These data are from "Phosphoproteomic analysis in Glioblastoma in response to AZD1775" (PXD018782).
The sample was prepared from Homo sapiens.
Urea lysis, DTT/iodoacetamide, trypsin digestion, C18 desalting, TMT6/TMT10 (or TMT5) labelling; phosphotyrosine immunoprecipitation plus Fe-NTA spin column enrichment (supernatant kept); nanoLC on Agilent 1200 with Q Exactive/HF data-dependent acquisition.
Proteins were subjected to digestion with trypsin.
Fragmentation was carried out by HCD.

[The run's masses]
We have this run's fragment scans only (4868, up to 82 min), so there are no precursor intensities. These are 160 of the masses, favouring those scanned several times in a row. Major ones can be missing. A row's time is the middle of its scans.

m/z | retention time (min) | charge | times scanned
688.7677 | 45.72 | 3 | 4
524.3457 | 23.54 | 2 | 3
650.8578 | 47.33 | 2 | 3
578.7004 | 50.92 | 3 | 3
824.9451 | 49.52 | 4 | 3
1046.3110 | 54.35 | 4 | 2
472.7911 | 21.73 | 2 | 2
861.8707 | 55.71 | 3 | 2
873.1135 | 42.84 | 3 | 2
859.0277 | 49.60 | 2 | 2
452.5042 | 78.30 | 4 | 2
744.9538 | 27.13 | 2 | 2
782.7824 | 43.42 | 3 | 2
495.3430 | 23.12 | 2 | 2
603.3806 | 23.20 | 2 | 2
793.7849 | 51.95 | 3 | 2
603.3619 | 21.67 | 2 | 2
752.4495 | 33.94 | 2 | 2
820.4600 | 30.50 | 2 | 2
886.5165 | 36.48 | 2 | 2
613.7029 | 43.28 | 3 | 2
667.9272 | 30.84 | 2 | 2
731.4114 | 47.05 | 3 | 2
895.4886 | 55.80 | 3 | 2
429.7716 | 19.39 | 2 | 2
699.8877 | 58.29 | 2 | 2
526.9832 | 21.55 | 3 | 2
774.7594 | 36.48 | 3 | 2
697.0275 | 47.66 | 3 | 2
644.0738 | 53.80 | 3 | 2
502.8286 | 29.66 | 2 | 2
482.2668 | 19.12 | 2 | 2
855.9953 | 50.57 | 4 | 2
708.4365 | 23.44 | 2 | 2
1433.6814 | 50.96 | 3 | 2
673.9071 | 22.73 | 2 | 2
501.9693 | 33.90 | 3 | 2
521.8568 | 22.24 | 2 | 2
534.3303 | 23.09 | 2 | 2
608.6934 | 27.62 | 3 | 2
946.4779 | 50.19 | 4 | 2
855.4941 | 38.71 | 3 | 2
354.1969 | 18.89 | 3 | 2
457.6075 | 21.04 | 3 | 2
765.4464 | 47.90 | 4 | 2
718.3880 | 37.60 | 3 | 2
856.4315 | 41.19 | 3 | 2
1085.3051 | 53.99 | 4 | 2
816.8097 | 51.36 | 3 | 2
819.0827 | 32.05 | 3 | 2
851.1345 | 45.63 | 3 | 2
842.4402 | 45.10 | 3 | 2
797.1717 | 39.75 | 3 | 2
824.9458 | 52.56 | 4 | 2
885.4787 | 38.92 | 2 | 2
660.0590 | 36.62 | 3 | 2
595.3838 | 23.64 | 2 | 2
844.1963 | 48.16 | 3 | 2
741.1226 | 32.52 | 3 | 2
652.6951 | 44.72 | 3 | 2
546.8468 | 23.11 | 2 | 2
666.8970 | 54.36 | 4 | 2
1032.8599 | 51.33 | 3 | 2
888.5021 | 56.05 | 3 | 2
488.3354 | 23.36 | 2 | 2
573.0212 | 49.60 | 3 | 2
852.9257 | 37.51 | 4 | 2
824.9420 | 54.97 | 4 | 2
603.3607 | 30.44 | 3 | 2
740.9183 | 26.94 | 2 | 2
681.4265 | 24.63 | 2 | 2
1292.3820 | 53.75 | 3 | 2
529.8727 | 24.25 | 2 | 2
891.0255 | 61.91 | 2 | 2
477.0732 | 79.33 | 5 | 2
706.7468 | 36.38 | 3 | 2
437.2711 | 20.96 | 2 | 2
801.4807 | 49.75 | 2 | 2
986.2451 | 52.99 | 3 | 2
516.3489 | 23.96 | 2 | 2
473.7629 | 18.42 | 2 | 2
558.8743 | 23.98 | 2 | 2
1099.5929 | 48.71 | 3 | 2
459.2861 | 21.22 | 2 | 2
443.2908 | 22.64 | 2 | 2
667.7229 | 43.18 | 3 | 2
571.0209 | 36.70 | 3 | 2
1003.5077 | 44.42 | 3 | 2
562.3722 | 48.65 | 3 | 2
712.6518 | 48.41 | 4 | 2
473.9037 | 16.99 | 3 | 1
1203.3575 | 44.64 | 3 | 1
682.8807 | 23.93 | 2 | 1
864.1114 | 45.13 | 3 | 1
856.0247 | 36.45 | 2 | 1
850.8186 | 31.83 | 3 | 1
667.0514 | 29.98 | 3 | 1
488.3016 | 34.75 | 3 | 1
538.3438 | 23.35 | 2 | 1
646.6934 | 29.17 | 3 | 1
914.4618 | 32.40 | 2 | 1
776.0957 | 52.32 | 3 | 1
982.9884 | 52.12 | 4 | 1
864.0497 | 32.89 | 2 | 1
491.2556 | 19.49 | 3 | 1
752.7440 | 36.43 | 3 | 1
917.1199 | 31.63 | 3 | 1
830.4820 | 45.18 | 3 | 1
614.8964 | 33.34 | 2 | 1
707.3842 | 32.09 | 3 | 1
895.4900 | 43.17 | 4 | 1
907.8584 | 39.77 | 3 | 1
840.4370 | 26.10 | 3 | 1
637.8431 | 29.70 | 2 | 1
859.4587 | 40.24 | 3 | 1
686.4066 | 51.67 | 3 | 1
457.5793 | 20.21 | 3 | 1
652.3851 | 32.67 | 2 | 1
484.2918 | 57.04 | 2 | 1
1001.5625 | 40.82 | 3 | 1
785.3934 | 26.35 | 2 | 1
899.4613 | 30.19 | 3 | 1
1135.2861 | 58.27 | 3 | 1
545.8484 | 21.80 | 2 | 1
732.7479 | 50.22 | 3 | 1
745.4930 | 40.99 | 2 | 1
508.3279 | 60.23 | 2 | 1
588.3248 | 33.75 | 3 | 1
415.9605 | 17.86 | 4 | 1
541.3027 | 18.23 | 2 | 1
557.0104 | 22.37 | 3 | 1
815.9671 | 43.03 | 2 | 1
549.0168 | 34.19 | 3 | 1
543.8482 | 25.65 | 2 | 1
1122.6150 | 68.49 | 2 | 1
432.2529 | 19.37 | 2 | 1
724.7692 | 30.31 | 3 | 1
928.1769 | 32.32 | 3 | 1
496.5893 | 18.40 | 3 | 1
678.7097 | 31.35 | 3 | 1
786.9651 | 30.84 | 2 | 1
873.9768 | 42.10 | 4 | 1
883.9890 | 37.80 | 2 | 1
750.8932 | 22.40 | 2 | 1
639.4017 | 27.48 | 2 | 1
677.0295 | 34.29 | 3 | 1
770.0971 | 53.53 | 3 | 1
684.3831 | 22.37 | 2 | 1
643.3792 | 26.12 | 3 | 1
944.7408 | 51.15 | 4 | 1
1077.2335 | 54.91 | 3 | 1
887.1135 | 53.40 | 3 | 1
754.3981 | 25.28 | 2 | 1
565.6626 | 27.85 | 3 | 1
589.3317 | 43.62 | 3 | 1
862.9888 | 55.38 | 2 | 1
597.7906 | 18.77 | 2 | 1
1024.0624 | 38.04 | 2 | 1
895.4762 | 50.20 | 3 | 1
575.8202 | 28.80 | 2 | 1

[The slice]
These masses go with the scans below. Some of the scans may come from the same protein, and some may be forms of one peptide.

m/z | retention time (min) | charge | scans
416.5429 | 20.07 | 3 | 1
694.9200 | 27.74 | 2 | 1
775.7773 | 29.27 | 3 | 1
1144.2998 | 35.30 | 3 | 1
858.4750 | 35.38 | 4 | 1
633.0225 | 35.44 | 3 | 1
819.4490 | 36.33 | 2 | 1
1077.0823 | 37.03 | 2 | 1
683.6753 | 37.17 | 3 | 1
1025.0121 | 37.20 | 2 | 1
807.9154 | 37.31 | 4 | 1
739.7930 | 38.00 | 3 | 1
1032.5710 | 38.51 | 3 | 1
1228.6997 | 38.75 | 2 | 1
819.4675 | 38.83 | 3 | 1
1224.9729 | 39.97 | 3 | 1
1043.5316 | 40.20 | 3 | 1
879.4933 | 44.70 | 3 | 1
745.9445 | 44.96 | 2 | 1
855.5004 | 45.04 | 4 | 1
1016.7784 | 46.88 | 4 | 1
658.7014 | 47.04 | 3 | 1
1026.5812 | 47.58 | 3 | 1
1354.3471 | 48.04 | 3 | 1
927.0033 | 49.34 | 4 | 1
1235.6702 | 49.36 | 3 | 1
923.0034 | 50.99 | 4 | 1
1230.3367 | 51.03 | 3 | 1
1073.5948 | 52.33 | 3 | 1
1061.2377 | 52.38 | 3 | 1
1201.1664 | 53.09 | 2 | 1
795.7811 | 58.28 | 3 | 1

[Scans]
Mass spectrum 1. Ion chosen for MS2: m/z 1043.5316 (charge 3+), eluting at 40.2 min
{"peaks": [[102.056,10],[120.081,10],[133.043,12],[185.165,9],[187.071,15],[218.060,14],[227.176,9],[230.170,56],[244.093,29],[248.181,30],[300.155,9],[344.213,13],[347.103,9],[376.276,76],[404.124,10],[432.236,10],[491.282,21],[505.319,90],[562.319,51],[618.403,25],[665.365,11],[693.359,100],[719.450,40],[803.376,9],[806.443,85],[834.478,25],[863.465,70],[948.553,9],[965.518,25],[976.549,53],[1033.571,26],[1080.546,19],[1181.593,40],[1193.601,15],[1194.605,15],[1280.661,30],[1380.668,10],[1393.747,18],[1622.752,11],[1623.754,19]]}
Peaks accounted for: 693.36: b4, 505.32: y2, 806.44: b5, 376.28: y1, 863.47: b6, 230.17: whole tag, 976.55: b7, 562.32: b3, 1181.59: y8, 719.45: y4, 1280.66: y9, 244.09: int GEG, 1033.57: b8, 965.52: y6, 618.40: y3, 834.48: y5, 491.28: b2, 1623.75: b14 isotope, 1080.55: y7, 1393.75: y10, 1194.61: b9 isotope, 1193.60: b9, 187.07: int GE, 218.06: int GC(cam), 344.21: b1, 133.04: imm. C(cam), 1622.75: b14, 665.37: a4, 404.12: int GC(cam)GE, 120.08: imm. F, 102.06: imm. E, 347.10: int C(cam)GE, 300.16: int GEI, 227.18: int II, 948.55: a7
Call: (tmt)-NFAMIGLGC(cam)GEGGEIIVTDMDTIEK(tmt)
ID confidence: 99%
Close rivals: none

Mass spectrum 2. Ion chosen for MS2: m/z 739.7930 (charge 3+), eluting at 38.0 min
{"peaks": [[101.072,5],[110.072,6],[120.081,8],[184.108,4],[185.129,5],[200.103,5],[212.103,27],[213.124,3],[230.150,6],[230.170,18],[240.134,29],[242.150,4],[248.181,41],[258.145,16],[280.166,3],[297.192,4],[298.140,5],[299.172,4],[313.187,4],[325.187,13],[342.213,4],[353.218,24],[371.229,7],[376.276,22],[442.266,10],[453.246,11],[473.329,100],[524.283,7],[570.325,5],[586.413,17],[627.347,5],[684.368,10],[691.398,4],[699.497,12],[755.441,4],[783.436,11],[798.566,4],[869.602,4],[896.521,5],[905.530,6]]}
Peaks accounted for: 473.33: y2, 376.28: y1, 230.17: whole tag, 586.41: y3, 699.50: y4, 798.57: y5
Call: (tmt)-MDAPRLPVRPGVLLPK(tmt)
ID confidence: 80%
Close rivals: something unlisted, 20%

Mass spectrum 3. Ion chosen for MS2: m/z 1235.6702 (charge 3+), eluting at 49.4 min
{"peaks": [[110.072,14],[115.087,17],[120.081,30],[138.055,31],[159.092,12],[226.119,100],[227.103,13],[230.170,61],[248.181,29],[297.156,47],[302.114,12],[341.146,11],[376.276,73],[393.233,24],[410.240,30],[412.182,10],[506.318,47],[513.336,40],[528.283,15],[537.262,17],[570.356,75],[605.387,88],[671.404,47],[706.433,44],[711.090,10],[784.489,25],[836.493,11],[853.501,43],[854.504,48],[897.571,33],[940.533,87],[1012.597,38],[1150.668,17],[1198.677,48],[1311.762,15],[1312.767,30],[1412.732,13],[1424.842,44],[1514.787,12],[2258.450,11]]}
Peaks accounted for: 226.12: int PQ, 605.39: b3, 940.53: b6, 570.36: y3, 376.28: y1, 230.17: whole tag, 1198.68: y8, 297.16: int PQA, 671.40: y4, 506.32: b2, 706.43: b4, 1424.84: y10, 853.50: b5, 513.34: y2, 1012.60: y7, 897.57: y6, 410.24: int PQAI, 120.08: imm. F, 784.49: y5, 393.23: b1, 1150.67: b8, 528.28: int IIWD, 1311.76: y9, 110.07: imm. H, 1412.73: b10, 159.09: imm. W, 302.11: int WD, 341.15: int DPQ, 412.18: int DPQA
Call: (tmt)-YLVTFSPLM(ox)DTQDDPQAIIIWDILTGHK(tmt)
ID confidence: 99%
Close rivals: none

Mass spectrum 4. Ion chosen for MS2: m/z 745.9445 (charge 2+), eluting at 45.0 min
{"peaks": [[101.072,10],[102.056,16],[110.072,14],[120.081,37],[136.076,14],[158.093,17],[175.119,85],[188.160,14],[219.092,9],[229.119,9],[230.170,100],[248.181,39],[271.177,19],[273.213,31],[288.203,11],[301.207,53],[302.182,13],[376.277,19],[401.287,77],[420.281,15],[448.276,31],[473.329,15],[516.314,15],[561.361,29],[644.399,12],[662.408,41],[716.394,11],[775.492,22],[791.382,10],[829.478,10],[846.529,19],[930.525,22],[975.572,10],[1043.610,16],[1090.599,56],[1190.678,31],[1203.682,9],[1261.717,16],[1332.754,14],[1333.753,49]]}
Peaks accounted for: 230.17: whole tag, 175.12: y1, 401.29: y3, 1090.60: b8, 301.21: b1, 662.41: b4, 120.08: imm. F, 448.28: b2, 273.21: a1, 1190.68: y10, 561.36: b3, 775.49: b5, 930.53: y8, 271.18: y2-NH3, 846.53: b6, 158.09: y1-NH3, 1043.61: y9, 102.06: imm. E, 420.28: a2, 516.31: y4, 644.40: b4-H2O, 716.39: y6, 288.20: y2, 829.48: y7, 975.57: b7, 1203.68: b9, 229.12: int DI
Call: (tmt)-AFLTLAEDILR
ID confidence: 99%
Close rivals: none

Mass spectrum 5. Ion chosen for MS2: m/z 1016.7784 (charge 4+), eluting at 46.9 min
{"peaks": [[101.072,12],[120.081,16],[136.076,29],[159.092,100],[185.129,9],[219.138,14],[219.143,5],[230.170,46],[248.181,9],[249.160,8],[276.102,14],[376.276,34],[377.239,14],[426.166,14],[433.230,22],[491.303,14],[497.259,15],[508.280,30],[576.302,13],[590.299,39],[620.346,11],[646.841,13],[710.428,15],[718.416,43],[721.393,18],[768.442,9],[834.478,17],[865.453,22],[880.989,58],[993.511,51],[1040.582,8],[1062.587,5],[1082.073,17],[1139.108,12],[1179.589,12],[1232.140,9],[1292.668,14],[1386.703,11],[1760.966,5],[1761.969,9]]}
Peaks accounted for: 159.09: imm. W, 880.99: y11²⁺, 993.51: b6, 230.17: whole tag, 718.42: b4, 376.28: y1, 508.28: b2, 136.08: imm. Y, 865.45: b5, 721.39: y4, 834.48: y5, 1082.07: y14²⁺, 120.08: imm. F, 710.43: y8²⁺, 377.24: b1, 426.17: int YFD, 276.10: int M(ox)Q, 1292.67: b8, 491.30: y2, 1179.59: b7, 101.07: imm. Q, 620.35: y3, 1386.70: y19²⁺, 185.13: int AL, 1761.97: y11 isotope, 1760.97: y11, 1062.59: y7
Call: (tmt)-FMPIM(ox)QWLYFDALEC(cam)LPEDK(tmt)EVLTEDK(tmt)
ID confidence: 99%
Close rivals: none

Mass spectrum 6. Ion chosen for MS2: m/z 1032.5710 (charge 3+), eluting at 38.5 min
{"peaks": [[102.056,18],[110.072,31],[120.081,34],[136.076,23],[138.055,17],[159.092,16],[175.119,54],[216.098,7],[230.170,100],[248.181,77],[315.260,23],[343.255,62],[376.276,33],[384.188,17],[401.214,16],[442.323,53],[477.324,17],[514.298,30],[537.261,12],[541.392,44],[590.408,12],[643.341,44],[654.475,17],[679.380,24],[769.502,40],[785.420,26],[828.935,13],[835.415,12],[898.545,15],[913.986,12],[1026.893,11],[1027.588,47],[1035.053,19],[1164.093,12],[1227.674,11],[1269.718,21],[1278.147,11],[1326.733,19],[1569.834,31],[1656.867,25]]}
Peaks accounted for: 230.17: whole tag, 343.26: b1, 175.12: y1, 442.32: b2, 1027.59: b7, 643.34: y5, 541.39: b3, 769.50: b5, 1569.83: y11, 514.30: y4, 785.42: y11²⁺, 1656.87: y12, 679.38: y9²⁺, 315.26: a1, 1269.72: b9, 1035.05: y16²⁺, 1326.73: b10, 102.06: imm. E, 654.48: b4, 384.19: y3-NH3, 401.21: y3, 898.55: b6, 828.94: y12²⁺, 1164.09: y18²⁺, 913.99: y14²⁺, 1278.15: y20²⁺, 1026.89: precursor-NH3³⁺
Call: (tmt)-LVVLDEELEGISPDELK(tmt)DELPER
ID confidence: 99%
Close rivals: none

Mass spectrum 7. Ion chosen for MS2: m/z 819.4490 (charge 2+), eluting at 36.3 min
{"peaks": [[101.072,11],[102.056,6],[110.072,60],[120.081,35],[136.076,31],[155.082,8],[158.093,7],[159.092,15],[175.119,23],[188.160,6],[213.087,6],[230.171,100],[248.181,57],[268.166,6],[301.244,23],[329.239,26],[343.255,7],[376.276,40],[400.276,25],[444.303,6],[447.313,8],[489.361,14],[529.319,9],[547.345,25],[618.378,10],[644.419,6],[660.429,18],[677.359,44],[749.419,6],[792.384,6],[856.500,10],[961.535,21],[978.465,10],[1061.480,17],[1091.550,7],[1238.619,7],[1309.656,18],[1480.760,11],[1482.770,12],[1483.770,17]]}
Peaks accounted for: 230.17: whole tag, 677.36: y7, 120.08: imm. F, 329.24: b1, 400.28: b2, 547.35: b3, 301.24: a1, 175.12: y1, 961.54: b6, 660.43: b4, 1309.66: y12, 159.09: imm. W, 978.47: y9, 1091.55: y10, 1238.62: y11, 158.09: y1-NH3, 792.38: y8
Call: (tmt)-VAFLWDLGSGSTR
ID confidence: 99%
Close rivals: none

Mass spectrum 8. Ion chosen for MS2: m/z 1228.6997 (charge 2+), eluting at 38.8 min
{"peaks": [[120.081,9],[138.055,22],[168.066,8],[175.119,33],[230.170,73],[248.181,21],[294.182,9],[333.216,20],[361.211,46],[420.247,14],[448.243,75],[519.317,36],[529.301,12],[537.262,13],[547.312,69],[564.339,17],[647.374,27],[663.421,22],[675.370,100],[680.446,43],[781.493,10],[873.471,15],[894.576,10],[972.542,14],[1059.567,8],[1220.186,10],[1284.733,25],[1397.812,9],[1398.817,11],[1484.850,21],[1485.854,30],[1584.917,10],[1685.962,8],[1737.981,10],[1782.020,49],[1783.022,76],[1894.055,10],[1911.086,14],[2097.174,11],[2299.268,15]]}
Peaks accounted for: 675.37: b4, 1783.02: y17 isotope, 448.24: b2, 230.17: whole tag, 547.31: b3, 1782.02: y17, 361.21: b1, 680.45: y6, 519.32: a3, 175.12: y1, 1485.85: y14 isotope, 647.37: a4, 1284.73: y12, 663.42: y6-NH3, 1484.85: y14, 333.22: a1, 873.47: b6, 420.25: a2, 972.54: b7, 529.30: b3-H2O, 1398.82: y13 isotope, 1220.19: precursor-NH3²⁺, 894.58: y8, 781.49: y7, 294.18: int PPV, 120.08: imm. F, 1397.81: y13, 1059.57: b8
Call: (tmt)-MSVQPTVSLGGFEITPPVVLR
ID confidence: 99%
Close rivals: none

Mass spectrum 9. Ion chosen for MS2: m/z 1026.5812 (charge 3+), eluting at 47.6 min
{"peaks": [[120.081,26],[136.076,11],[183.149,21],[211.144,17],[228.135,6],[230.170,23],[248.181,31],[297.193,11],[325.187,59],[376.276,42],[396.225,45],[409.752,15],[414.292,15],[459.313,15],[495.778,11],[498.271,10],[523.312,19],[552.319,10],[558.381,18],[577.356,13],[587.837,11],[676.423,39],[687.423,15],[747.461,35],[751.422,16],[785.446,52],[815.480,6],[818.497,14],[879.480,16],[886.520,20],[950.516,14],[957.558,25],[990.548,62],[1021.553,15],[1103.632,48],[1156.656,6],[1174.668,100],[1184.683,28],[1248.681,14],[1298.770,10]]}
Peaks accounted for: 1174.67: b10, 990.55: b8, 325.19: int PIN, 1103.63: b9, 396.23: int APIN, 376.28: y1, 676.42: b4, 747.46: b5, 1184.68: y10-CH4SO, 120.08: imm. F, 957.56: y7-CH4SO, 230.17: whole tag, 183.15: int PI-CO, 886.52: y6-CH4SO, 523.31: y2, 558.38: y3-CH4SO, 211.14: int PI, 751.42: y4, 879.48: y5, 414.29: b2, 459.31: y2-CH4SO, 1021.55: y7, 687.42: y4-CH4SO, 818.50: b6, 950.52: y6, 1248.68: y10, 577.36: b3, 136.08: imm. Y, 228.14: int IN, 1156.66: b10-H2O, 815.48: y5-CH4SO
Call: (tmt)-LAYVAAGDLAPINAFIGGLAAQEVM(ox)K(tmt)
ID confidence: 99%
Close rivals: none

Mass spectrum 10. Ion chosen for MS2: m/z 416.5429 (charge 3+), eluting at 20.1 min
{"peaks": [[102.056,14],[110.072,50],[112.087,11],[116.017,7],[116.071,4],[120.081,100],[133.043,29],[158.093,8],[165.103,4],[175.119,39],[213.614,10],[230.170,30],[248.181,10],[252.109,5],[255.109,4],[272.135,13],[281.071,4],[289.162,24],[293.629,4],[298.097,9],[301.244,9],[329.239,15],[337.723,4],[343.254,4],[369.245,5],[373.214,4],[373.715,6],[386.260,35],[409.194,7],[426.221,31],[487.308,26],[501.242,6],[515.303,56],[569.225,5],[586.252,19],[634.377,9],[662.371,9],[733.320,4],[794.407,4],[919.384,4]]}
Peaks accounted for: 120.08: imm. F, 515.30: b3, 110.07: imm. H, 175.12: y1, 386.26: b2, 426.22: y3, 230.17: whole tag, 133.04: imm. C(cam), 487.31: a3, 289.16: y2, 586.25: y4, 329.24: b1, 102.06: imm. E, 272.14: y2-NH3, 112.09: imm. R-NH3, 213.61: y3²⁺, 634.38: a4, 662.37: b4, 298.10: int C(cam)H, 301.24: a1, 158.09: y1-NH3, 409.19: y3-NH3, 252.11: int HN, 569.23: y4-NH3, 733.32: y5, 293.63: y4²⁺, 919.38: y7
Call: (tmt)-VGEFC(cam)HNR
ID confidence: 99%
Close rivals: none

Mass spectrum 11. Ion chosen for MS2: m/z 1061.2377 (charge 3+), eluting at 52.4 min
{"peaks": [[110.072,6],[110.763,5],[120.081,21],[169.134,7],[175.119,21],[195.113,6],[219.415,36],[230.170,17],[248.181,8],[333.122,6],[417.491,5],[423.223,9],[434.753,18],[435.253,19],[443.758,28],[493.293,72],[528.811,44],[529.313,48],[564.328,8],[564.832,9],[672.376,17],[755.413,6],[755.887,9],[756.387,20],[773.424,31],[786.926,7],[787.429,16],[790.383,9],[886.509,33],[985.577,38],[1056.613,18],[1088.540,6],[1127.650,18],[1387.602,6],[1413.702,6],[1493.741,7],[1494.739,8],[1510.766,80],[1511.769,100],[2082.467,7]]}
Peaks accounted for: 1511.77: y13 isotope, 1510.77: y13, 985.58: b7, 886.51: b6, 773.42: b5, 175.12: y1, 120.08: imm. F, 1056.61: b8, 1127.65: b9, 230.17: whole tag, 672.38: b4, 755.89: y13²⁺, 423.22: int PPVE, 790.38: y6, 1494.74: y13-NH3 isotope, 1493.74: y13-NH3, 333.12: int MSN, 1413.70: y12, 755.41: b5-H2O, 1088.54: y9
Call: (tmt)-EAIETIVAAMSNLVPPVELANPENQFR
ID confidence: 90%
Close rivals: none

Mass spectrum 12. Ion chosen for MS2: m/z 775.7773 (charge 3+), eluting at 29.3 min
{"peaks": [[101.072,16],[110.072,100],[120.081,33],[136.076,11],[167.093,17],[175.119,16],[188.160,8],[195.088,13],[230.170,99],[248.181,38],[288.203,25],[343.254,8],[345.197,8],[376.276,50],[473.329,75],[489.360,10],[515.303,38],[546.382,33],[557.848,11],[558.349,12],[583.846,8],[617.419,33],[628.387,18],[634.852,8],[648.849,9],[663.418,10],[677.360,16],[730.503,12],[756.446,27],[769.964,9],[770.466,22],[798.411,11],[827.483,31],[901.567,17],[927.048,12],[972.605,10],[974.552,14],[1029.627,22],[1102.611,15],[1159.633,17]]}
Peaks accounted for: 110.07: imm. H, 230.17: whole tag, 376.28: y1, 515.30: b3, 120.08: imm. F, 546.38: y3, 617.42: y4, 827.48: b6, 756.45: b5, 1029.63: y9, 628.39: b4, 167.09: int GH-CO, 1159.63: b9, 901.57: y7, 101.07: imm. Q, 677.36: b11²⁺, 1102.61: b8, 974.55: b7, 195.09: int GH, 730.50: y5, 798.41: b14²⁺, 489.36: y2, 972.61: y8, 648.85: b10²⁺, 343.25: b1, 583.85: y10²⁺
Call: (tmt)-IGDLQAFQGHGAGNLAGLK(tmt)
ID confidence: 99%
Close rivals: none

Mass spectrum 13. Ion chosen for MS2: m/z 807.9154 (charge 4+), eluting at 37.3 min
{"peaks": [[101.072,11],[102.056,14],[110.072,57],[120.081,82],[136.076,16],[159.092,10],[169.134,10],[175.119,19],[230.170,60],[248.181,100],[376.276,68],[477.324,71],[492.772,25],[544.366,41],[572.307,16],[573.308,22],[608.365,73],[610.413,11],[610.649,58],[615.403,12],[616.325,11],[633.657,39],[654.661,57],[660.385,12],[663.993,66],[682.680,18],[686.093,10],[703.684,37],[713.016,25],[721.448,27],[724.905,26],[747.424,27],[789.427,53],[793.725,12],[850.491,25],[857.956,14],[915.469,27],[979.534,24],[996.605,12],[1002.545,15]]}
Peaks accounted for: 120.08: imm. F, 608.37: y3, 477.32: y2, 376.28: y1, 663.99: b12³⁺, 230.17: whole tag, 610.65: b11³⁺, 110.07: imm. H, 789.43: b9²⁺, 721.45: y4, 915.47: b11²⁺, 724.91: b8²⁺, 713.02: b13³⁺, 850.49: y5, 979.53: y6, 573.31: b3, 572.31: b10³⁺, 102.06: imm. E, 857.96: b10²⁺, 660.39: b7²⁺, 793.73: b15³⁺
Call: (tmt)-DIDFLK(tmt)EEEHDC(cam)FLEEIMTK(tmt)
ID confidence: 99%
Close rivals: none

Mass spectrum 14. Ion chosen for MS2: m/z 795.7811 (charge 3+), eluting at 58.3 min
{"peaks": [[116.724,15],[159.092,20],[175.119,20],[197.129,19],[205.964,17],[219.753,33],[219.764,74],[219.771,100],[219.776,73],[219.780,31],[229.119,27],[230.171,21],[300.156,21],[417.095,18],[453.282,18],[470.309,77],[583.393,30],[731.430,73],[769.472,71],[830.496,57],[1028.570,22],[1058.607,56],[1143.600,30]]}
Peaks accounted for: 470.31: y4, 731.43: b4, 769.47: y6, 830.50: b5, 1058.61: b7, 1143.60: y9, 583.39: y5, 229.12: int LD, 1028.57: y8, 300.16: int LDA, 230.17: whole tag, 175.12: y1, 159.09: imm. W, 197.13: int PV, 453.28: y4-NH3
Call: (tmt)-TLWTVLDAIDQMWLPVVR
ID confidence: 99%
Close rivals: none

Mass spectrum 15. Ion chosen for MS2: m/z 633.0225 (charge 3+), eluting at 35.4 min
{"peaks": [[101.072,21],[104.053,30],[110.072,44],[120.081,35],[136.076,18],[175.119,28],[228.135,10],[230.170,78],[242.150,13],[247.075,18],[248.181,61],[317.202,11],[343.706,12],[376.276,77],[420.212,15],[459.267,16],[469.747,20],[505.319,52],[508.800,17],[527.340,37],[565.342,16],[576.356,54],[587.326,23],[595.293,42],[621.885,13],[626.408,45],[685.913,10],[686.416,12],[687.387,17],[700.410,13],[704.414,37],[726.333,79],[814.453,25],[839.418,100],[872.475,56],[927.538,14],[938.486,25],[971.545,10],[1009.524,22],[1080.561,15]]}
Peaks accounted for: 839.42: b5, 726.33: b4, 230.17: whole tag, 376.28: y1, 576.36: y3, 505.32: y2, 595.29: b3, 704.41: y4, 104.05: imm. M, 938.49: b6, 1009.52: b7, 101.07: imm. Q, 136.08: imm. Y, 247.08: int DM, 687.39: y4-NH3, 1080.56: b8, 242.15: int IQ, 343.71: y4-H2O²⁺
Call: (tmt)-YSDMIVAAIQAEK(tmt)
ID confidence: 98%
Close rivals: none

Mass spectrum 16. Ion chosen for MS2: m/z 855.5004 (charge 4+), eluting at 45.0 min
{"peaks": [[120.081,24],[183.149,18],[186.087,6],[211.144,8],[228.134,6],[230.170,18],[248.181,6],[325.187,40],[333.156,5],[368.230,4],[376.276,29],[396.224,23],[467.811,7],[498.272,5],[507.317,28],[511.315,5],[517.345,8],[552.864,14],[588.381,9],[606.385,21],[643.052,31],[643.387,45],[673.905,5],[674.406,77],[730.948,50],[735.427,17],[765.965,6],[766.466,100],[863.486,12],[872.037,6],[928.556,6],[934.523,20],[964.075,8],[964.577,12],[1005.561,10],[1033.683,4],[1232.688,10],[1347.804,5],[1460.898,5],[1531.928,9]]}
Peaks accounted for: 766.47: b11²⁺, 674.41: b9²⁺, 730.95: b10²⁺, 325.19: int PIN, 376.28: y1, 507.32: y2, 120.08: imm. F, 396.22: int APIN, 606.39: y3, 934.52: y6, 230.17: whole tag, 183.15: int PI-CO, 735.43: y4, 552.86: b6²⁺, 964.58: b15²⁺ isotope, 863.49: y5, 1005.56: y7, 1232.69: y10, 1531.93: b11, 588.38: b7²⁺, 517.35: b5²⁺, 211.14: int PI, 964.08: b15²⁺, 467.81: b4²⁺, 228.13: int IN, 186.09: int NA, 928.56: b14²⁺, 333.16: int NAF, 1347.80: b9, 1460.90: b10, 1033.68: b5
Call: (tmt)-K(tmt)LAYVAAGDLAPINAFIGGLAAQEVMK(tmt)
ID confidence: 99%
Close rivals: none

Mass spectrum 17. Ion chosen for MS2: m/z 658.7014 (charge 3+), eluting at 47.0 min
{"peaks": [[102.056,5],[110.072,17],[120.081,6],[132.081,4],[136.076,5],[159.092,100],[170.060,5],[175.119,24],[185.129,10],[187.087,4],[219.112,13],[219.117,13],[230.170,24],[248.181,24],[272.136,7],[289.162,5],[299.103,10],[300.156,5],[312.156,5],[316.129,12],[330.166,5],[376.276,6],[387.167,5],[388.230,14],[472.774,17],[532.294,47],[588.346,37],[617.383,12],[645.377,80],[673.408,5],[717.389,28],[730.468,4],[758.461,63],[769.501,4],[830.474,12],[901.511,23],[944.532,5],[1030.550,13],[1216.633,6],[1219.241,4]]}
Peaks accounted for: 159.09: imm. W, 645.38: b4, 758.46: b5, 532.29: b3, 588.35: y5, 717.39: y6, 175.12: y1, 230.17: whole tag, 901.51: y8, 388.23: y3, 1030.55: y9, 830.47: y7, 617.38: a4, 316.13: int WE, 185.13: int AL, 272.14: y2-NH3, 1216.63: y10, 312.16: int LES-H2O, 387.17: int WEA, 289.16: y2, 102.06: imm. E, 330.17: int LES, 944.53: b6, 730.47: a5
Call: (tmt)-SSQLLWEALESLVNR
ID confidence: 99%
Close rivals: none

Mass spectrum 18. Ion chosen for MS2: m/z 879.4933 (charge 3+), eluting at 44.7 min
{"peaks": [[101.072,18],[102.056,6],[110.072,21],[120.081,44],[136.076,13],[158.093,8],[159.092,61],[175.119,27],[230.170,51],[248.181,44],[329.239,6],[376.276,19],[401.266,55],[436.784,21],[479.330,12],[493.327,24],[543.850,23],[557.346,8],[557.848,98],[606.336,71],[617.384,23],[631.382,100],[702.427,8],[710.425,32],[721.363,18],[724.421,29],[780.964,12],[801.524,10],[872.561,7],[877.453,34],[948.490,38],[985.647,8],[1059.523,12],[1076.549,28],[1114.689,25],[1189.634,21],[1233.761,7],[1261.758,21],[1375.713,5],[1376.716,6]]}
Peaks accounted for: 631.38: b7²⁺, 557.85: b6²⁺, 606.34: y5, 159.09: imm. W, 401.27: b3²⁺, 230.17: whole tag, 120.08: imm. F, 948.49: y9, 877.45: y8, 724.42: b8²⁺, 1076.55: y10, 175.12: y1, 1114.69: b6, 493.33: b5²⁺, 1261.76: b7, 436.78: b4²⁺, 1189.63: y11, 101.07: imm. Q, 721.36: y6, 1059.52: y10-NH3, 780.96: b9²⁺, 801.52: b3, 158.09: y1-NH3, 985.65: b5, 1233.76: a7, 872.56: b4, 329.24: b1, 1376.72: y12 isotope, 102.06: imm. E, 1375.71: y12
Call: (tmt)-VK(tmt)DALEFWLQAGVDGFQVR
ID confidence: 99%
Close rivals: none

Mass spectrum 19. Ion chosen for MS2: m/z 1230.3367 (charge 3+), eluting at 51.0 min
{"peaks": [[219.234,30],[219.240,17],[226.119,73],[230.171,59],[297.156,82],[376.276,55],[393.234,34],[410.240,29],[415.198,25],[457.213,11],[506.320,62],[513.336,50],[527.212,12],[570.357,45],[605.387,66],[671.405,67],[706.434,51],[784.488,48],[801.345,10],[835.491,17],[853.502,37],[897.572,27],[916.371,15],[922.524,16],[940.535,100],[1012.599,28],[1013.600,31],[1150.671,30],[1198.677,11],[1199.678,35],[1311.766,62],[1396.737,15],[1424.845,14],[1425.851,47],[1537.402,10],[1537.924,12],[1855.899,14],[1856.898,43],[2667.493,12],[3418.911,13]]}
Against scan 3, this peptide measures about 16.00 Da lighter. The peaks in common include scan 3's y3, y4, y5, y6, y7, y8, y9 and y10. Shifted by that mass: scan 3's b10 to 1396.74.
Peaks accounted for: 940.54: b6, 297.16: int PQA, 226.12: int PQ, 671.41: y4, 605.39: b3, 1311.77: y9, 506.32: b2, 230.17: whole tag, 376.28: y1, 706.43: b4, 513.34: y2, 784.49: y5, 570.36: y3, 853.50: b5, 393.23: b1, 1013.60: y7 isotope, 1150.67: b8, 410.24: int PQAI, 1012.60: y7, 897.57: y6, 415.20: int IWD, 835.49: b5-H2O, 922.52: b6-H2O, 1396.74: b10, 1855.90: b14, 1424.85: y10, 1537.92: y11, 457.21: int PLMD, 1198.68: y8
Call: (tmt)-YLVTFSPLMDTQDDPQAIIIWDILTGHK(tmt)
ID confidence: 99%
Close rivals: none

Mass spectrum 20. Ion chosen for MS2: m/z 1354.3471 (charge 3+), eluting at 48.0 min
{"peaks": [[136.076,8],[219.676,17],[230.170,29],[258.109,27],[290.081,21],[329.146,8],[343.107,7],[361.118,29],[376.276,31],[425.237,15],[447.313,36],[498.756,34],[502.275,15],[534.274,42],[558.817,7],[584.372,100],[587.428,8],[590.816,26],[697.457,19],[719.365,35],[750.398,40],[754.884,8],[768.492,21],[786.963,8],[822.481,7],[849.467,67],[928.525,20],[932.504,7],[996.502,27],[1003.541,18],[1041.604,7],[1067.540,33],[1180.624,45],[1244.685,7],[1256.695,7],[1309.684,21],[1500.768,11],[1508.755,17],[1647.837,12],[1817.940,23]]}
Peaks accounted for: 584.37: y3, 849.47: b6, 1180.62: b9, 750.40: b5, 447.31: y2, 1067.54: b8, 376.28: y1, 361.12: int EAC(cam), 230.17: whole tag, 996.50: b7, 258.11: int QE, 1817.94: y14, 290.08: int C(cam)E, 768.49: y5, 928.53: y6, 697.46: y4, 1003.54: b8-CH4SO, 1508.76: b12, 1647.84: y12, 1500.77: y11, 136.08: imm. Y, 329.15: int QEA, 343.11: int EAC(cam)-H2O, 1256.70: y9, 1244.69: b10-CH4SO, 932.50: b7-CH4SO, 1041.60: y7
Call: (tmt)-FQSSAVM(ox)ALQEAC(cam)EAYLVGLFEDTNLC(cam)AIHAK(tmt)
ID confidence: 99%
Close rivals: none

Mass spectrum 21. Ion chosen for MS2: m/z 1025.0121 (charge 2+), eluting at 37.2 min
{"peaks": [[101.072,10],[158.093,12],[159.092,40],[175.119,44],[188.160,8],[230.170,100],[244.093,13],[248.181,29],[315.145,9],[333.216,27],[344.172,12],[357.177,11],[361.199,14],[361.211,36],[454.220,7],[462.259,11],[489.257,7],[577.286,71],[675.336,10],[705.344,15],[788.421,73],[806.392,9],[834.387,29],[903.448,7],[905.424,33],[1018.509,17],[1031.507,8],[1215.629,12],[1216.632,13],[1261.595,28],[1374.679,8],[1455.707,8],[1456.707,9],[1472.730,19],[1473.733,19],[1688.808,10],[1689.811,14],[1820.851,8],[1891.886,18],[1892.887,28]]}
Peaks accounted for: 230.17: whole tag, 788.42: y5, 577.29: b3, 175.12: y1, 159.09: imm. W, 361.21: b1, 905.42: b6, 834.39: b5, 1261.60: b9, 333.22: a1, 1473.73: y11 isotope, 1472.73: y11, 1018.51: b7, 705.34: b4, 1689.81: b12 isotope, 361.20: y2, 1216.63: y9 isotope, 244.09: int DQ, 158.09: y1-NH3, 1215.63: y9, 344.17: y2-NH3, 462.26: b2, 357.18: int IQD, 1688.81: b12, 675.34: y4, 101.07: imm. Q, 1456.71: y11-NH3 isotope, 315.15: int WQ, 806.39: a5, 1455.71: y11-NH3, 1031.51: y7, 1374.68: b10, 489.26: y3, 903.45: y6
Call: (tmt)-MTDQEAIQDLWQWR
ID confidence: 99%
Close rivals: none

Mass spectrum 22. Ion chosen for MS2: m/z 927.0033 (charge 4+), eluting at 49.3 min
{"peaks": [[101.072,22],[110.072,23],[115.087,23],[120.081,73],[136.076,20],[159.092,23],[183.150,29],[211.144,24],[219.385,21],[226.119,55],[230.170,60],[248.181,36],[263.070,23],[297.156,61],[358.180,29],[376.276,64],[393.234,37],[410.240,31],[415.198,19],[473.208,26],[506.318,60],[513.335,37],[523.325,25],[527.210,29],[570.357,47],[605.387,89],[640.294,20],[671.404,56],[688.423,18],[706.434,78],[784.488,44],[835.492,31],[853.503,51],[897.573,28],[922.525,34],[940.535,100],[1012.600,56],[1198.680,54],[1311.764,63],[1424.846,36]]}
The same neutral mass as scan 3, in a different charge state and at about the same time. The peaks in common include that scan's y3, y4, y5, y6, y7, y8, y9 and y10.
Peaks accounted for: 940.54: b6, 605.39: b3, 706.43: b4, 120.08: imm. F, 376.28: y1, 1311.76: y9, 297.16: int PQA, 230.17: whole tag, 506.32: b2, 671.40: y4, 1012.60: y7, 226.12: int PQ, 1198.68: y8, 853.50: b5, 570.36: y3, 784.49: y5, 393.23: b1, 513.34: y2, 1424.85: y10, 922.53: b6-H2O, 835.49: b5-H2O, 410.24: int PQAI, 358.18: int PLM(ox), 183.15: int PL-CO, 897.57: y6, 473.21: int PLM(ox)D, 523.33: int PQAII, 211.14: int PL, 159.09: imm. W, 263.07: int M(ox)D, 110.07: imm. H, 101.07: imm. Q, 136.08: imm. Y, 415.20: int IWD, 688.42: b4-H2O
Call: (tmt)-YLVTFSPLM(ox)DTQDDPQAIIIWDILTGHK(tmt)
ID confidence: 99%
Close rivals: none

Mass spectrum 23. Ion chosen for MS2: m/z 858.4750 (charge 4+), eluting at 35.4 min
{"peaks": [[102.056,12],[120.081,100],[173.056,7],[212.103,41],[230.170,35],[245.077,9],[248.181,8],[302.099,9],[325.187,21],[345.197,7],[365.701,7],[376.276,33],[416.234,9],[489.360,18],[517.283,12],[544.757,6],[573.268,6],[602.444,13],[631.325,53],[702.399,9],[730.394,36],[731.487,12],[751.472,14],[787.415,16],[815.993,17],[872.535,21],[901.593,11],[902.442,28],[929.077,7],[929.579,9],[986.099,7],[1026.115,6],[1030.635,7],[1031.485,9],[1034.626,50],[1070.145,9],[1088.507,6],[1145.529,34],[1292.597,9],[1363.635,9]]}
Peaks accounted for: 120.08: imm. F, 631.33: b4, 1034.63: y14²⁺, 212.10: int PN, 730.39: b5, 230.17: whole tag, 1145.53: b10, 376.28: y1, 902.44: b7, 872.54: y11²⁺, 325.19: int PNI, 489.36: y2, 815.99: y10²⁺, 787.42: b6, 751.47: y9²⁺, 602.44: y3, 517.28: b3, 731.49: y4, 102.06: imm. E, 901.59: y6, 302.10: int GDE, 1292.60: b11, 245.08: int DE, 702.40: a5, 1031.49: b8, 1070.15: y15²⁺, 416.23: b2, 1363.64: b12, 929.58: y12²⁺ isotope, 345.20: b1, 986.10: y13²⁺, 173.06: int GD, 1030.64: y7, 929.08: y12²⁺, 1088.51: b9, 1026.12: y14-NH3²⁺
Call: (tmt)-DATNVGDEGGFAPNILENK(tmt)EGLELLK(tmt)
ID confidence: 99%
Close rivals: none

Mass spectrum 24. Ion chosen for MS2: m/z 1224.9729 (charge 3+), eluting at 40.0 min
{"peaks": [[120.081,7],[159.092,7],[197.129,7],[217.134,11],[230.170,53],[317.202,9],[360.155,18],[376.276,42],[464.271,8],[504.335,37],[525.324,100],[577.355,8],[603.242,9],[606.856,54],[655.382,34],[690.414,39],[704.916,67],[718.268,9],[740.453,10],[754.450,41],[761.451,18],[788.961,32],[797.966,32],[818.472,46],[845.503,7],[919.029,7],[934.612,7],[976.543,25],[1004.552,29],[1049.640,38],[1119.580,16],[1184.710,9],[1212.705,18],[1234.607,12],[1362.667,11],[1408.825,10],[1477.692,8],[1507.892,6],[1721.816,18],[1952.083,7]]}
Peaks accounted for: 525.32: b5²⁺, 704.92: b8²⁺, 606.86: b6²⁺, 230.17: whole tag, 818.47: y5, 376.28: y1, 754.45: b9²⁺, 690.41: y3, 1049.64: b5, 504.34: y2, 655.38: b7²⁺, 797.97: b10²⁺, 788.96: b10-H2O²⁺, 1004.55: y6, 976.54: b13²⁺, 761.45: y4, 360.16: int DPF, 1212.71: b6, 1721.82: y12, 1119.58: y7, 1234.61: y8, 1362.67: y9, 1408.83: b8, 1184.71: a6, 317.20: b1, 718.27: int PFDQDD, 603.24: int PFDQD, 464.27: b2, 577.36: b3, 1477.69: y10, 120.08: imm. F, 919.03: b12²⁺, 159.09: imm. W, 845.50: b11-H2O²⁺, 1952.08: b13, 934.61: b4, 197.13: int PV, 1507.89: b9
Call: (tmt)-SFIK(tmt)DYPVVSIEDPFDQDDWGAWQK(tmt)
ID confidence: 99%
Close rivals: none

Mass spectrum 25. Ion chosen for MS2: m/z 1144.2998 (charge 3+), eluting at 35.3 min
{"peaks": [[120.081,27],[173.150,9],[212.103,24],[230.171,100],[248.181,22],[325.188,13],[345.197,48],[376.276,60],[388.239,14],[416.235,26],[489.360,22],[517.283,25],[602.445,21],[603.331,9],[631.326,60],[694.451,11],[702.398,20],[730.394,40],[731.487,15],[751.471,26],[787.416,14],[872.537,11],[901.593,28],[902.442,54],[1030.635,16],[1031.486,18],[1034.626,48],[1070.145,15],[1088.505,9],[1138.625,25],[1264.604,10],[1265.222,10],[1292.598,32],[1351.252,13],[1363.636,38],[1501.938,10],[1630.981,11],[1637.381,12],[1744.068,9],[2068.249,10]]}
Same neutral mass as scan 23, at another charge and at about the same time. The peaks in common include that scan's y3, y4, y6, y7, y9²⁺, y11²⁺, y14²⁺ and y15²⁺.
Peaks accounted for: 230.17: whole tag, 376.28: y1, 631.33: b4, 902.44: b7, 345.20: b1, 1034.63: y14²⁺, 730.39: b5, 1363.64: b12, 1292.60: b11, 901.59: y6, 120.08: imm. F, 751.47: y9²⁺, 416.24: b2, 1138.63: precursor-NH3³⁺, 517.28: b3, 212.10: int PN, 489.36: y2, 602.45: y3, 702.40: a5, 1031.49: b8, 1030.64: y7, 1070.15: y15²⁺, 731.49: y4, 787.42: b6, 388.24: a2, 325.19: int PNI, 1351.25: y21²⁺, 694.45: y8²⁺, 872.54: y11²⁺, 1630.98: y10, 1265.22: y19²⁺, 1264.60: a11, 2068.25: y14, 1501.94: y9, 1744.07: y11, 603.33: a4, 1088.51: b9
Call: (tmt)-DATNVGDEGGFAPNILENK(tmt)EGLELLK(tmt)
ID confidence: 99%
Close rivals: none

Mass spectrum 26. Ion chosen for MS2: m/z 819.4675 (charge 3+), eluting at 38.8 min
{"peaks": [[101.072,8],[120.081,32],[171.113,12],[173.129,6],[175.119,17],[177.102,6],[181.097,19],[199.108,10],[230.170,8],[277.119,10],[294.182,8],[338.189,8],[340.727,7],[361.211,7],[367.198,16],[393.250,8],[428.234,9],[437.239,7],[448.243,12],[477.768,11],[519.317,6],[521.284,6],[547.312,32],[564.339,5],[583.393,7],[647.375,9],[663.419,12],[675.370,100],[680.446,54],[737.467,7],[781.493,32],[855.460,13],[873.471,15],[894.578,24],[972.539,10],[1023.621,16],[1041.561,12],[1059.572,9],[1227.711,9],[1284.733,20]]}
Same neutral mass as scan 8, at another charge and at about the same time. The peaks in common include that scan's b6, b7, b8, y1, y6, y7, y8 and y12.
Peaks accounted for: 675.37: b4, 680.45: y6, 547.31: b3, 781.49: y7, 120.08: imm. F, 894.58: y8, 1284.73: y12, 181.10: int PT-H2O, 175.12: y1, 1023.62: y9, 873.47: b6, 855.46: b6-H2O, 663.42: y6-NH3, 448.24: b2, 1041.56: b8-H2O, 171.11: int LG, 972.54: b7, 199.11: int PT, 277.12: int FE, 647.38: a4, 1059.57: b8, 1227.71: y11, 230.17: whole tag, 101.07: imm. Q, 393.25: int PPVV, 294.18: int PPV, 340.73: y6²⁺, 361.21: b1, 583.39: y5, 519.32: a3
Call: (tmt)-MSVQPTVSLGGFEITPPVVLR
ID confidence: 99%
Close rivals: none

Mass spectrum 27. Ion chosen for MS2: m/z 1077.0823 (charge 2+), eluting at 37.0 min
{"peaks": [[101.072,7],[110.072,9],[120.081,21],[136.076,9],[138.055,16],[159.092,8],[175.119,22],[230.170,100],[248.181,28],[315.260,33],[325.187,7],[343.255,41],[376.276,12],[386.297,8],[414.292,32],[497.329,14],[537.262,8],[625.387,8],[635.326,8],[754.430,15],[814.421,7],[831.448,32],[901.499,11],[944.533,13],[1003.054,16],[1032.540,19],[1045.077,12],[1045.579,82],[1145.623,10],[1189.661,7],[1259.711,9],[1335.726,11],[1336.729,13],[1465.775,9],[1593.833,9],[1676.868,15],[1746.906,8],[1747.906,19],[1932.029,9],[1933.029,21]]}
Peaks accounted for: 230.17: whole tag, 343.26: b1, 315.26: a1, 831.45: y8, 414.29: b2, 175.12: y1, 120.08: imm. F, 1032.54: b7-CH4SO, 754.43: b5-CH4SO, 497.33: b3-CH4SO, 1336.73: y12 isotope, 944.53: y9, 1045.08: precursor-CH4SO²⁺, 1335.73: y12, 901.50: b6-CH4SO, 1145.62: b8-CH4SO, 635.33: y6, 625.39: b4-CH4SO, 386.30: a2, 1746.91: y16-CH4SO, 101.07: imm. Q, 814.42: y8-NH3, 325.19: int PVGA
Call: (tmt)-LAM(ox)QEFMILPVGAANFR
ID confidence: 85%
Close rivals: something unlisted, 15%

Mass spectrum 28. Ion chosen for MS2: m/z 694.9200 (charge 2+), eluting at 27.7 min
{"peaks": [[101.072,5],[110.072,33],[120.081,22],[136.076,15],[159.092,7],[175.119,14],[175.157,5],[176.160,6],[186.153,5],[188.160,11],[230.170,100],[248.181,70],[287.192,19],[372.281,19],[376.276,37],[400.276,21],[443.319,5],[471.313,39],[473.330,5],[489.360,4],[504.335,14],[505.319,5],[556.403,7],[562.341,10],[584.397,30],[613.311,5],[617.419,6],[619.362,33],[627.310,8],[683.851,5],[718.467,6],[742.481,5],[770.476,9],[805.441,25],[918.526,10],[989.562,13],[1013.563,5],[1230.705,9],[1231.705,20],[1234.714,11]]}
Peaks accounted for: 230.17: whole tag, 471.31: b3, 376.28: y1, 619.36: y4, 584.40: b4, 805.44: y5, 400.28: b2, 372.28: a2, 287.19: b1, 989.56: y7, 918.53: y6, 562.34: y3, 770.48: b5, 159.09: imm. W, 556.40: a4, 505.32: y2, 742.48: a5, 1013.56: b8, 443.32: a3
Call: (tmt)-GIALWGGEK(tmt)
ID confidence: 99%
Close rivals: none

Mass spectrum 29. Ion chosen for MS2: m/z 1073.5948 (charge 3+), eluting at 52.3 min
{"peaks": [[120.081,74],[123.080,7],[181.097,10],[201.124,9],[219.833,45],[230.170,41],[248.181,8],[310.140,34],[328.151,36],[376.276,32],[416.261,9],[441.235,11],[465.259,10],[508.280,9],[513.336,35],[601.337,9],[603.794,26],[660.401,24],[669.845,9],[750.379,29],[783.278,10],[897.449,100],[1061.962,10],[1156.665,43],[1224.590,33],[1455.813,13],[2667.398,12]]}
Peaks accounted for: 897.45: b5, 120.08: imm. F, 1156.67: y8, 230.17: whole tag, 328.15: int PTE, 513.34: y2, 310.14: int PTE-H2O, 1224.59: b8, 376.28: y1, 750.38: b4, 660.40: y3, 1455.81: y11, 441.24: int PTEL, 465.26: y6-NH3²⁺, 508.28: b2, 201.12: int LS
Call: (tmt)-MFQNFPTELLLSLAVEPLTANFHK(tmt)
ID confidence: 90%
Close rivals: none

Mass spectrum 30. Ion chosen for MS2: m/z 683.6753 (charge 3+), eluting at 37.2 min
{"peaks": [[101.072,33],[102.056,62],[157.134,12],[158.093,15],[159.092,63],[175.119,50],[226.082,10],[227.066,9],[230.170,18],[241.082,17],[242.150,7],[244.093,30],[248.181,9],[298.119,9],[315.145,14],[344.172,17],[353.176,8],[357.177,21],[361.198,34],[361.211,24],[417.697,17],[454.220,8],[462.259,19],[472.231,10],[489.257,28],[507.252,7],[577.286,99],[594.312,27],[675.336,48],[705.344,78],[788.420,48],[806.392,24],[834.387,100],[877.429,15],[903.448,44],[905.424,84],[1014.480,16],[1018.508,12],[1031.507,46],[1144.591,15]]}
Same neutral mass as scan 21, at another charge and at about the same time. The peaks in common include scan 21's b7, y1, y2, y3, y4, y5, y6 and y7.
Peaks accounted for: 834.39: b5, 577.29: b3, 905.42: b6, 705.34: b4, 159.09: imm. W, 102.06: imm. E, 175.12: y1, 788.42: y5, 675.34: y4, 1031.51: y7, 903.45: y6, 361.20: y2, 101.07: imm. Q, 244.09: int DQ, 489.26: y3, 361.21: b1, 806.39: a5, 357.18: int IQD, 462.26: b2, 230.17: whole tag, 344.17: y2-NH3, 1014.48: y7-NH3, 1144.59: y8, 158.09: y1-NH3, 877.43: a6, 315.15: int WQ, 1018.51: b7, 472.23: y3-NH3, 507.25: y7-H2O²⁺, 242.15: int IQ
Call: (tmt)-MTDQEAIQDLWQWR
ID confidence: 99%
Close rivals: none

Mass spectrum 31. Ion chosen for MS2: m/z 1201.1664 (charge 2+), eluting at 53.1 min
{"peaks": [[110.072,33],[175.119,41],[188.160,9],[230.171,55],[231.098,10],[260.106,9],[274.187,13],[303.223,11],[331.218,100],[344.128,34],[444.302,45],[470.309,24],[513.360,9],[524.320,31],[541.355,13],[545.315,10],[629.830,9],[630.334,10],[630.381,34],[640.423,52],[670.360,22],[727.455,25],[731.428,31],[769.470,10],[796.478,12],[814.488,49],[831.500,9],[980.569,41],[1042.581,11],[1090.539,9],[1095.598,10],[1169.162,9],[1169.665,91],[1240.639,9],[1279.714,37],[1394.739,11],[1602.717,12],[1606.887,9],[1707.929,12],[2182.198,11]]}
Relative to scan 14, this peptide measures about 16.00 Da heavier. Recurring here: scan 14's b4, y1, y4 and y6.
Peaks accounted for: 331.22: b1, 230.17: whole tag, 444.30: b2, 175.12: y1, 980.57: y8-CH4SO, 1279.71: y11-CH4SO, 630.38: b3, 731.43: b4, 470.31: y4, 274.19: y2, 1394.74: y12-CH4SO, 303.22: a1, 1095.60: y9-CH4SO, 769.47: y6, 1169.16: precursor-CH4SO²⁺, 1606.89: y14-CH4SO
Call: (tmt)-TLWTVLDAIDQM(ox)WLPVVR
ID confidence: 90%
Close rivals: none

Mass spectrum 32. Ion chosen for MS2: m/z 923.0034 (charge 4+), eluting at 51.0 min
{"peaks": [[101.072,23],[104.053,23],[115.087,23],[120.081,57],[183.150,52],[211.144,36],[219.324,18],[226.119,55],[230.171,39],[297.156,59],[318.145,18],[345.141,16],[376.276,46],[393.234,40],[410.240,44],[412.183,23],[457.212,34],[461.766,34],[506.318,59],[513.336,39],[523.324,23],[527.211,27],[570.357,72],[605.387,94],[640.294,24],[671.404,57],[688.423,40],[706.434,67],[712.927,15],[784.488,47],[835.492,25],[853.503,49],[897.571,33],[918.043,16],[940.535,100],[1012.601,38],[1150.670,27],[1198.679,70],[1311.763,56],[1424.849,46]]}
The same neutral mass as scan 19, at another charge and at about the same time. The peaks in common include scan 19's y3, y4, y5, y6, y7, y8, y9 and y10.
Peaks accounted for: 940.54: b6, 605.39: b3, 570.36: y3, 1198.68: y8, 706.43: b4, 297.16: int PQA, 506.32: b2, 671.40: y4, 120.08: imm. F, 1311.76: y9, 226.12: int PQ, 183.15: int PL-CO, 853.50: b5, 784.49: y5, 376.28: y1, 1424.85: y10, 410.24: int PQAI, 393.23: b1, 688.42: b4-H2O, 230.17: whole tag, 513.34: y2, 1012.60: y7, 211.14: int PL, 457.21: int PLMD, 897.57: y6, 1150.67: b8, 835.49: b5-H2O, 101.07: imm. Q, 523.32: int PQAII, 412.18: int DPQA, 104.05: imm. M, 345.14: int DTQ, 712.93: y10²⁺
Call: (tmt)-YLVTFSPLMDTQDDPQAIIIWDILTGHK(tmt)
ID confidence: 99%
Close rivals: none

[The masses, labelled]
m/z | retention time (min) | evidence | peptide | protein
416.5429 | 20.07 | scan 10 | (tmt)-VGEFC(cam)HNR | UBA1
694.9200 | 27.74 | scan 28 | (tmt)-GIALWGGEK(tmt) | EIF3B
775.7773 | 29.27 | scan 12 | (tmt)-IGDLQAFQGHGAGNLAGLK(tmt) | SLC3A2
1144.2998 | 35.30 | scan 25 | (tmt)-DATNVGDEGGFAPNILENK(tmt)EGLELLK(tmt) | ENO1
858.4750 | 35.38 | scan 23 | (tmt)-DATNVGDEGGFAPNILENK(tmt)EGLELLK(tmt) | ENO1
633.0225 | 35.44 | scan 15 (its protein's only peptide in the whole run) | (tmt)-YSDMIVAAIQAEK(tmt) | H1-0 (rests on one peptide)
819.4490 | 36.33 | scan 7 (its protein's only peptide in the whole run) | (tmt)-VAFLWDLGSGSTR | LAMA1 (rests on one peptide)
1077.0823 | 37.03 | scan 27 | (tmt)-LAM(ox)QEFMILPVGAANFR | ENO1
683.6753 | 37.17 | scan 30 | (tmt)-MTDQEAIQDLWQWR | NPM1
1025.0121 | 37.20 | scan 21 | (tmt)-MTDQEAIQDLWQWR | NPM1
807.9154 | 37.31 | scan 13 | (tmt)-DIDFLK(tmt)EEEHDC(cam)FLEEIMTK(tmt) | IMPDH2
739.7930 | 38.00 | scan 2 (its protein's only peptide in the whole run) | (tmt)-MDAPRLPVRPGVLLPK(tmt) (uncertain) | CYYR1, if the peptide is right (rests on one peptide)
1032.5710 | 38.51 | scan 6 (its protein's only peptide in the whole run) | (tmt)-LVVLDEELEGISPDELK(tmt)DELPER | GMFB (rests on one peptide)
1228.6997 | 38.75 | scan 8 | (tmt)-MSVQPTVSLGGFEITPPVVLR | NPM1
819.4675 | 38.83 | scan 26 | (tmt)-MSVQPTVSLGGFEITPPVVLR | NPM1
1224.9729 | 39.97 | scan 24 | (tmt)-SFIK(tmt)DYPVVSIEDPFDQDDWGAWQK(tmt) | ENO1
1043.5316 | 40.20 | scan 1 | (tmt)-NFAMIGLGC(cam)GEGGEIIVTDMDTIEK(tmt) | UBA1
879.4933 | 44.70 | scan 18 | (tmt)-VK(tmt)DALEFWLQAGVDGFQVR | SLC3A2
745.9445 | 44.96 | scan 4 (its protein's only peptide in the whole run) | (tmt)-AFLTLAEDILR | RAB10 (rests on one peptide)
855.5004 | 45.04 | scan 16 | (tmt)-K(tmt)LAYVAAGDLAPINAFIGGLAAQEVMK(tmt) | UBA1
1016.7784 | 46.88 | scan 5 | (tmt)-FMPIM(ox)QWLYFDALEC(cam)LPEDK(tmt)EVLTEDK(tmt) | UBA1
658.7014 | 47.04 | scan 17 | (tmt)-SSQLLWEALESLVNR | INF2
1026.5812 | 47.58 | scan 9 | (tmt)-LAYVAAGDLAPINAFIGGLAAQEVM(ox)K(tmt) | UBA1
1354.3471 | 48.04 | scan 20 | (tmt)-FQSSAVM(ox)ALQEAC(cam)EAYLVGLFEDTNLC(cam)AIHAK(tmt) | H3C1
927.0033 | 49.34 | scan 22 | (tmt)-YLVTFSPLM(ox)DTQDDPQAIIIWDILTGHK(tmt) | EIF3B
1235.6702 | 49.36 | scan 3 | (tmt)-YLVTFSPLM(ox)DTQDDPQAIIIWDILTGHK(tmt) | EIF3B
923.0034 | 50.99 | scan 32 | (tmt)-YLVTFSPLMDTQDDPQAIIIWDILTGHK(tmt) | EIF3B
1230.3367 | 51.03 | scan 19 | (tmt)-YLVTFSPLMDTQDDPQAIIIWDILTGHK(tmt) | EIF3B
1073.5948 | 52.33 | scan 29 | (tmt)-MFQNFPTELLLSLAVEPLTANFHK(tmt) | GGH
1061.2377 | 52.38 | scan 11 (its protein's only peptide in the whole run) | (tmt)-EAIETIVAAMSNLVPPVELANPENQFR | GNAS (rests on one peptide)
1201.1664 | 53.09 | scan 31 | (tmt)-TLWTVLDAIDQM(ox)WLPVVR | PGAM1 (or a close relative)
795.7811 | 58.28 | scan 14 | (tmt)-TLWTVLDAIDQMWLPVVR | PGAM1 (or a close relative)

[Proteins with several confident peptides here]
- Scans 1, 5, 9, 10 and 16: 5 peptides of Ubiquitin-like modifier-activating enzyme 1 (UBA1, P22314). These scans cover residues 175-182, 385-411, 417-443 and 486-510 of its 1058 residues.
- Scans 3, 19, 22, 28 and 32: 2 peptides of Eukaryotic translation initiation factor 3 subunit B (EIF3B, P55884). These scans cover residues 356-364 and 387-414 of its 814 residues.
- Scans 8, 21, 26 and 30: 2 peptides of Nucleophosmin (NPM1, P06748). These scans cover residues 81-101 and 278-291 of its 294 residues.
- Scans 12 and 18: 2 peptides of Amino acid transporter heavy chain SLC3A2 (SLC3A2, P08195). These scans cover residues 227-245 and 330-348 of its 630 residues.
- Scans 23, 24, 25 and 27: 3 peptides of Alpha-enolase (ENO1, P06733). These scans cover residues 163-179, 203-228 and 282-306 of its 434 residues.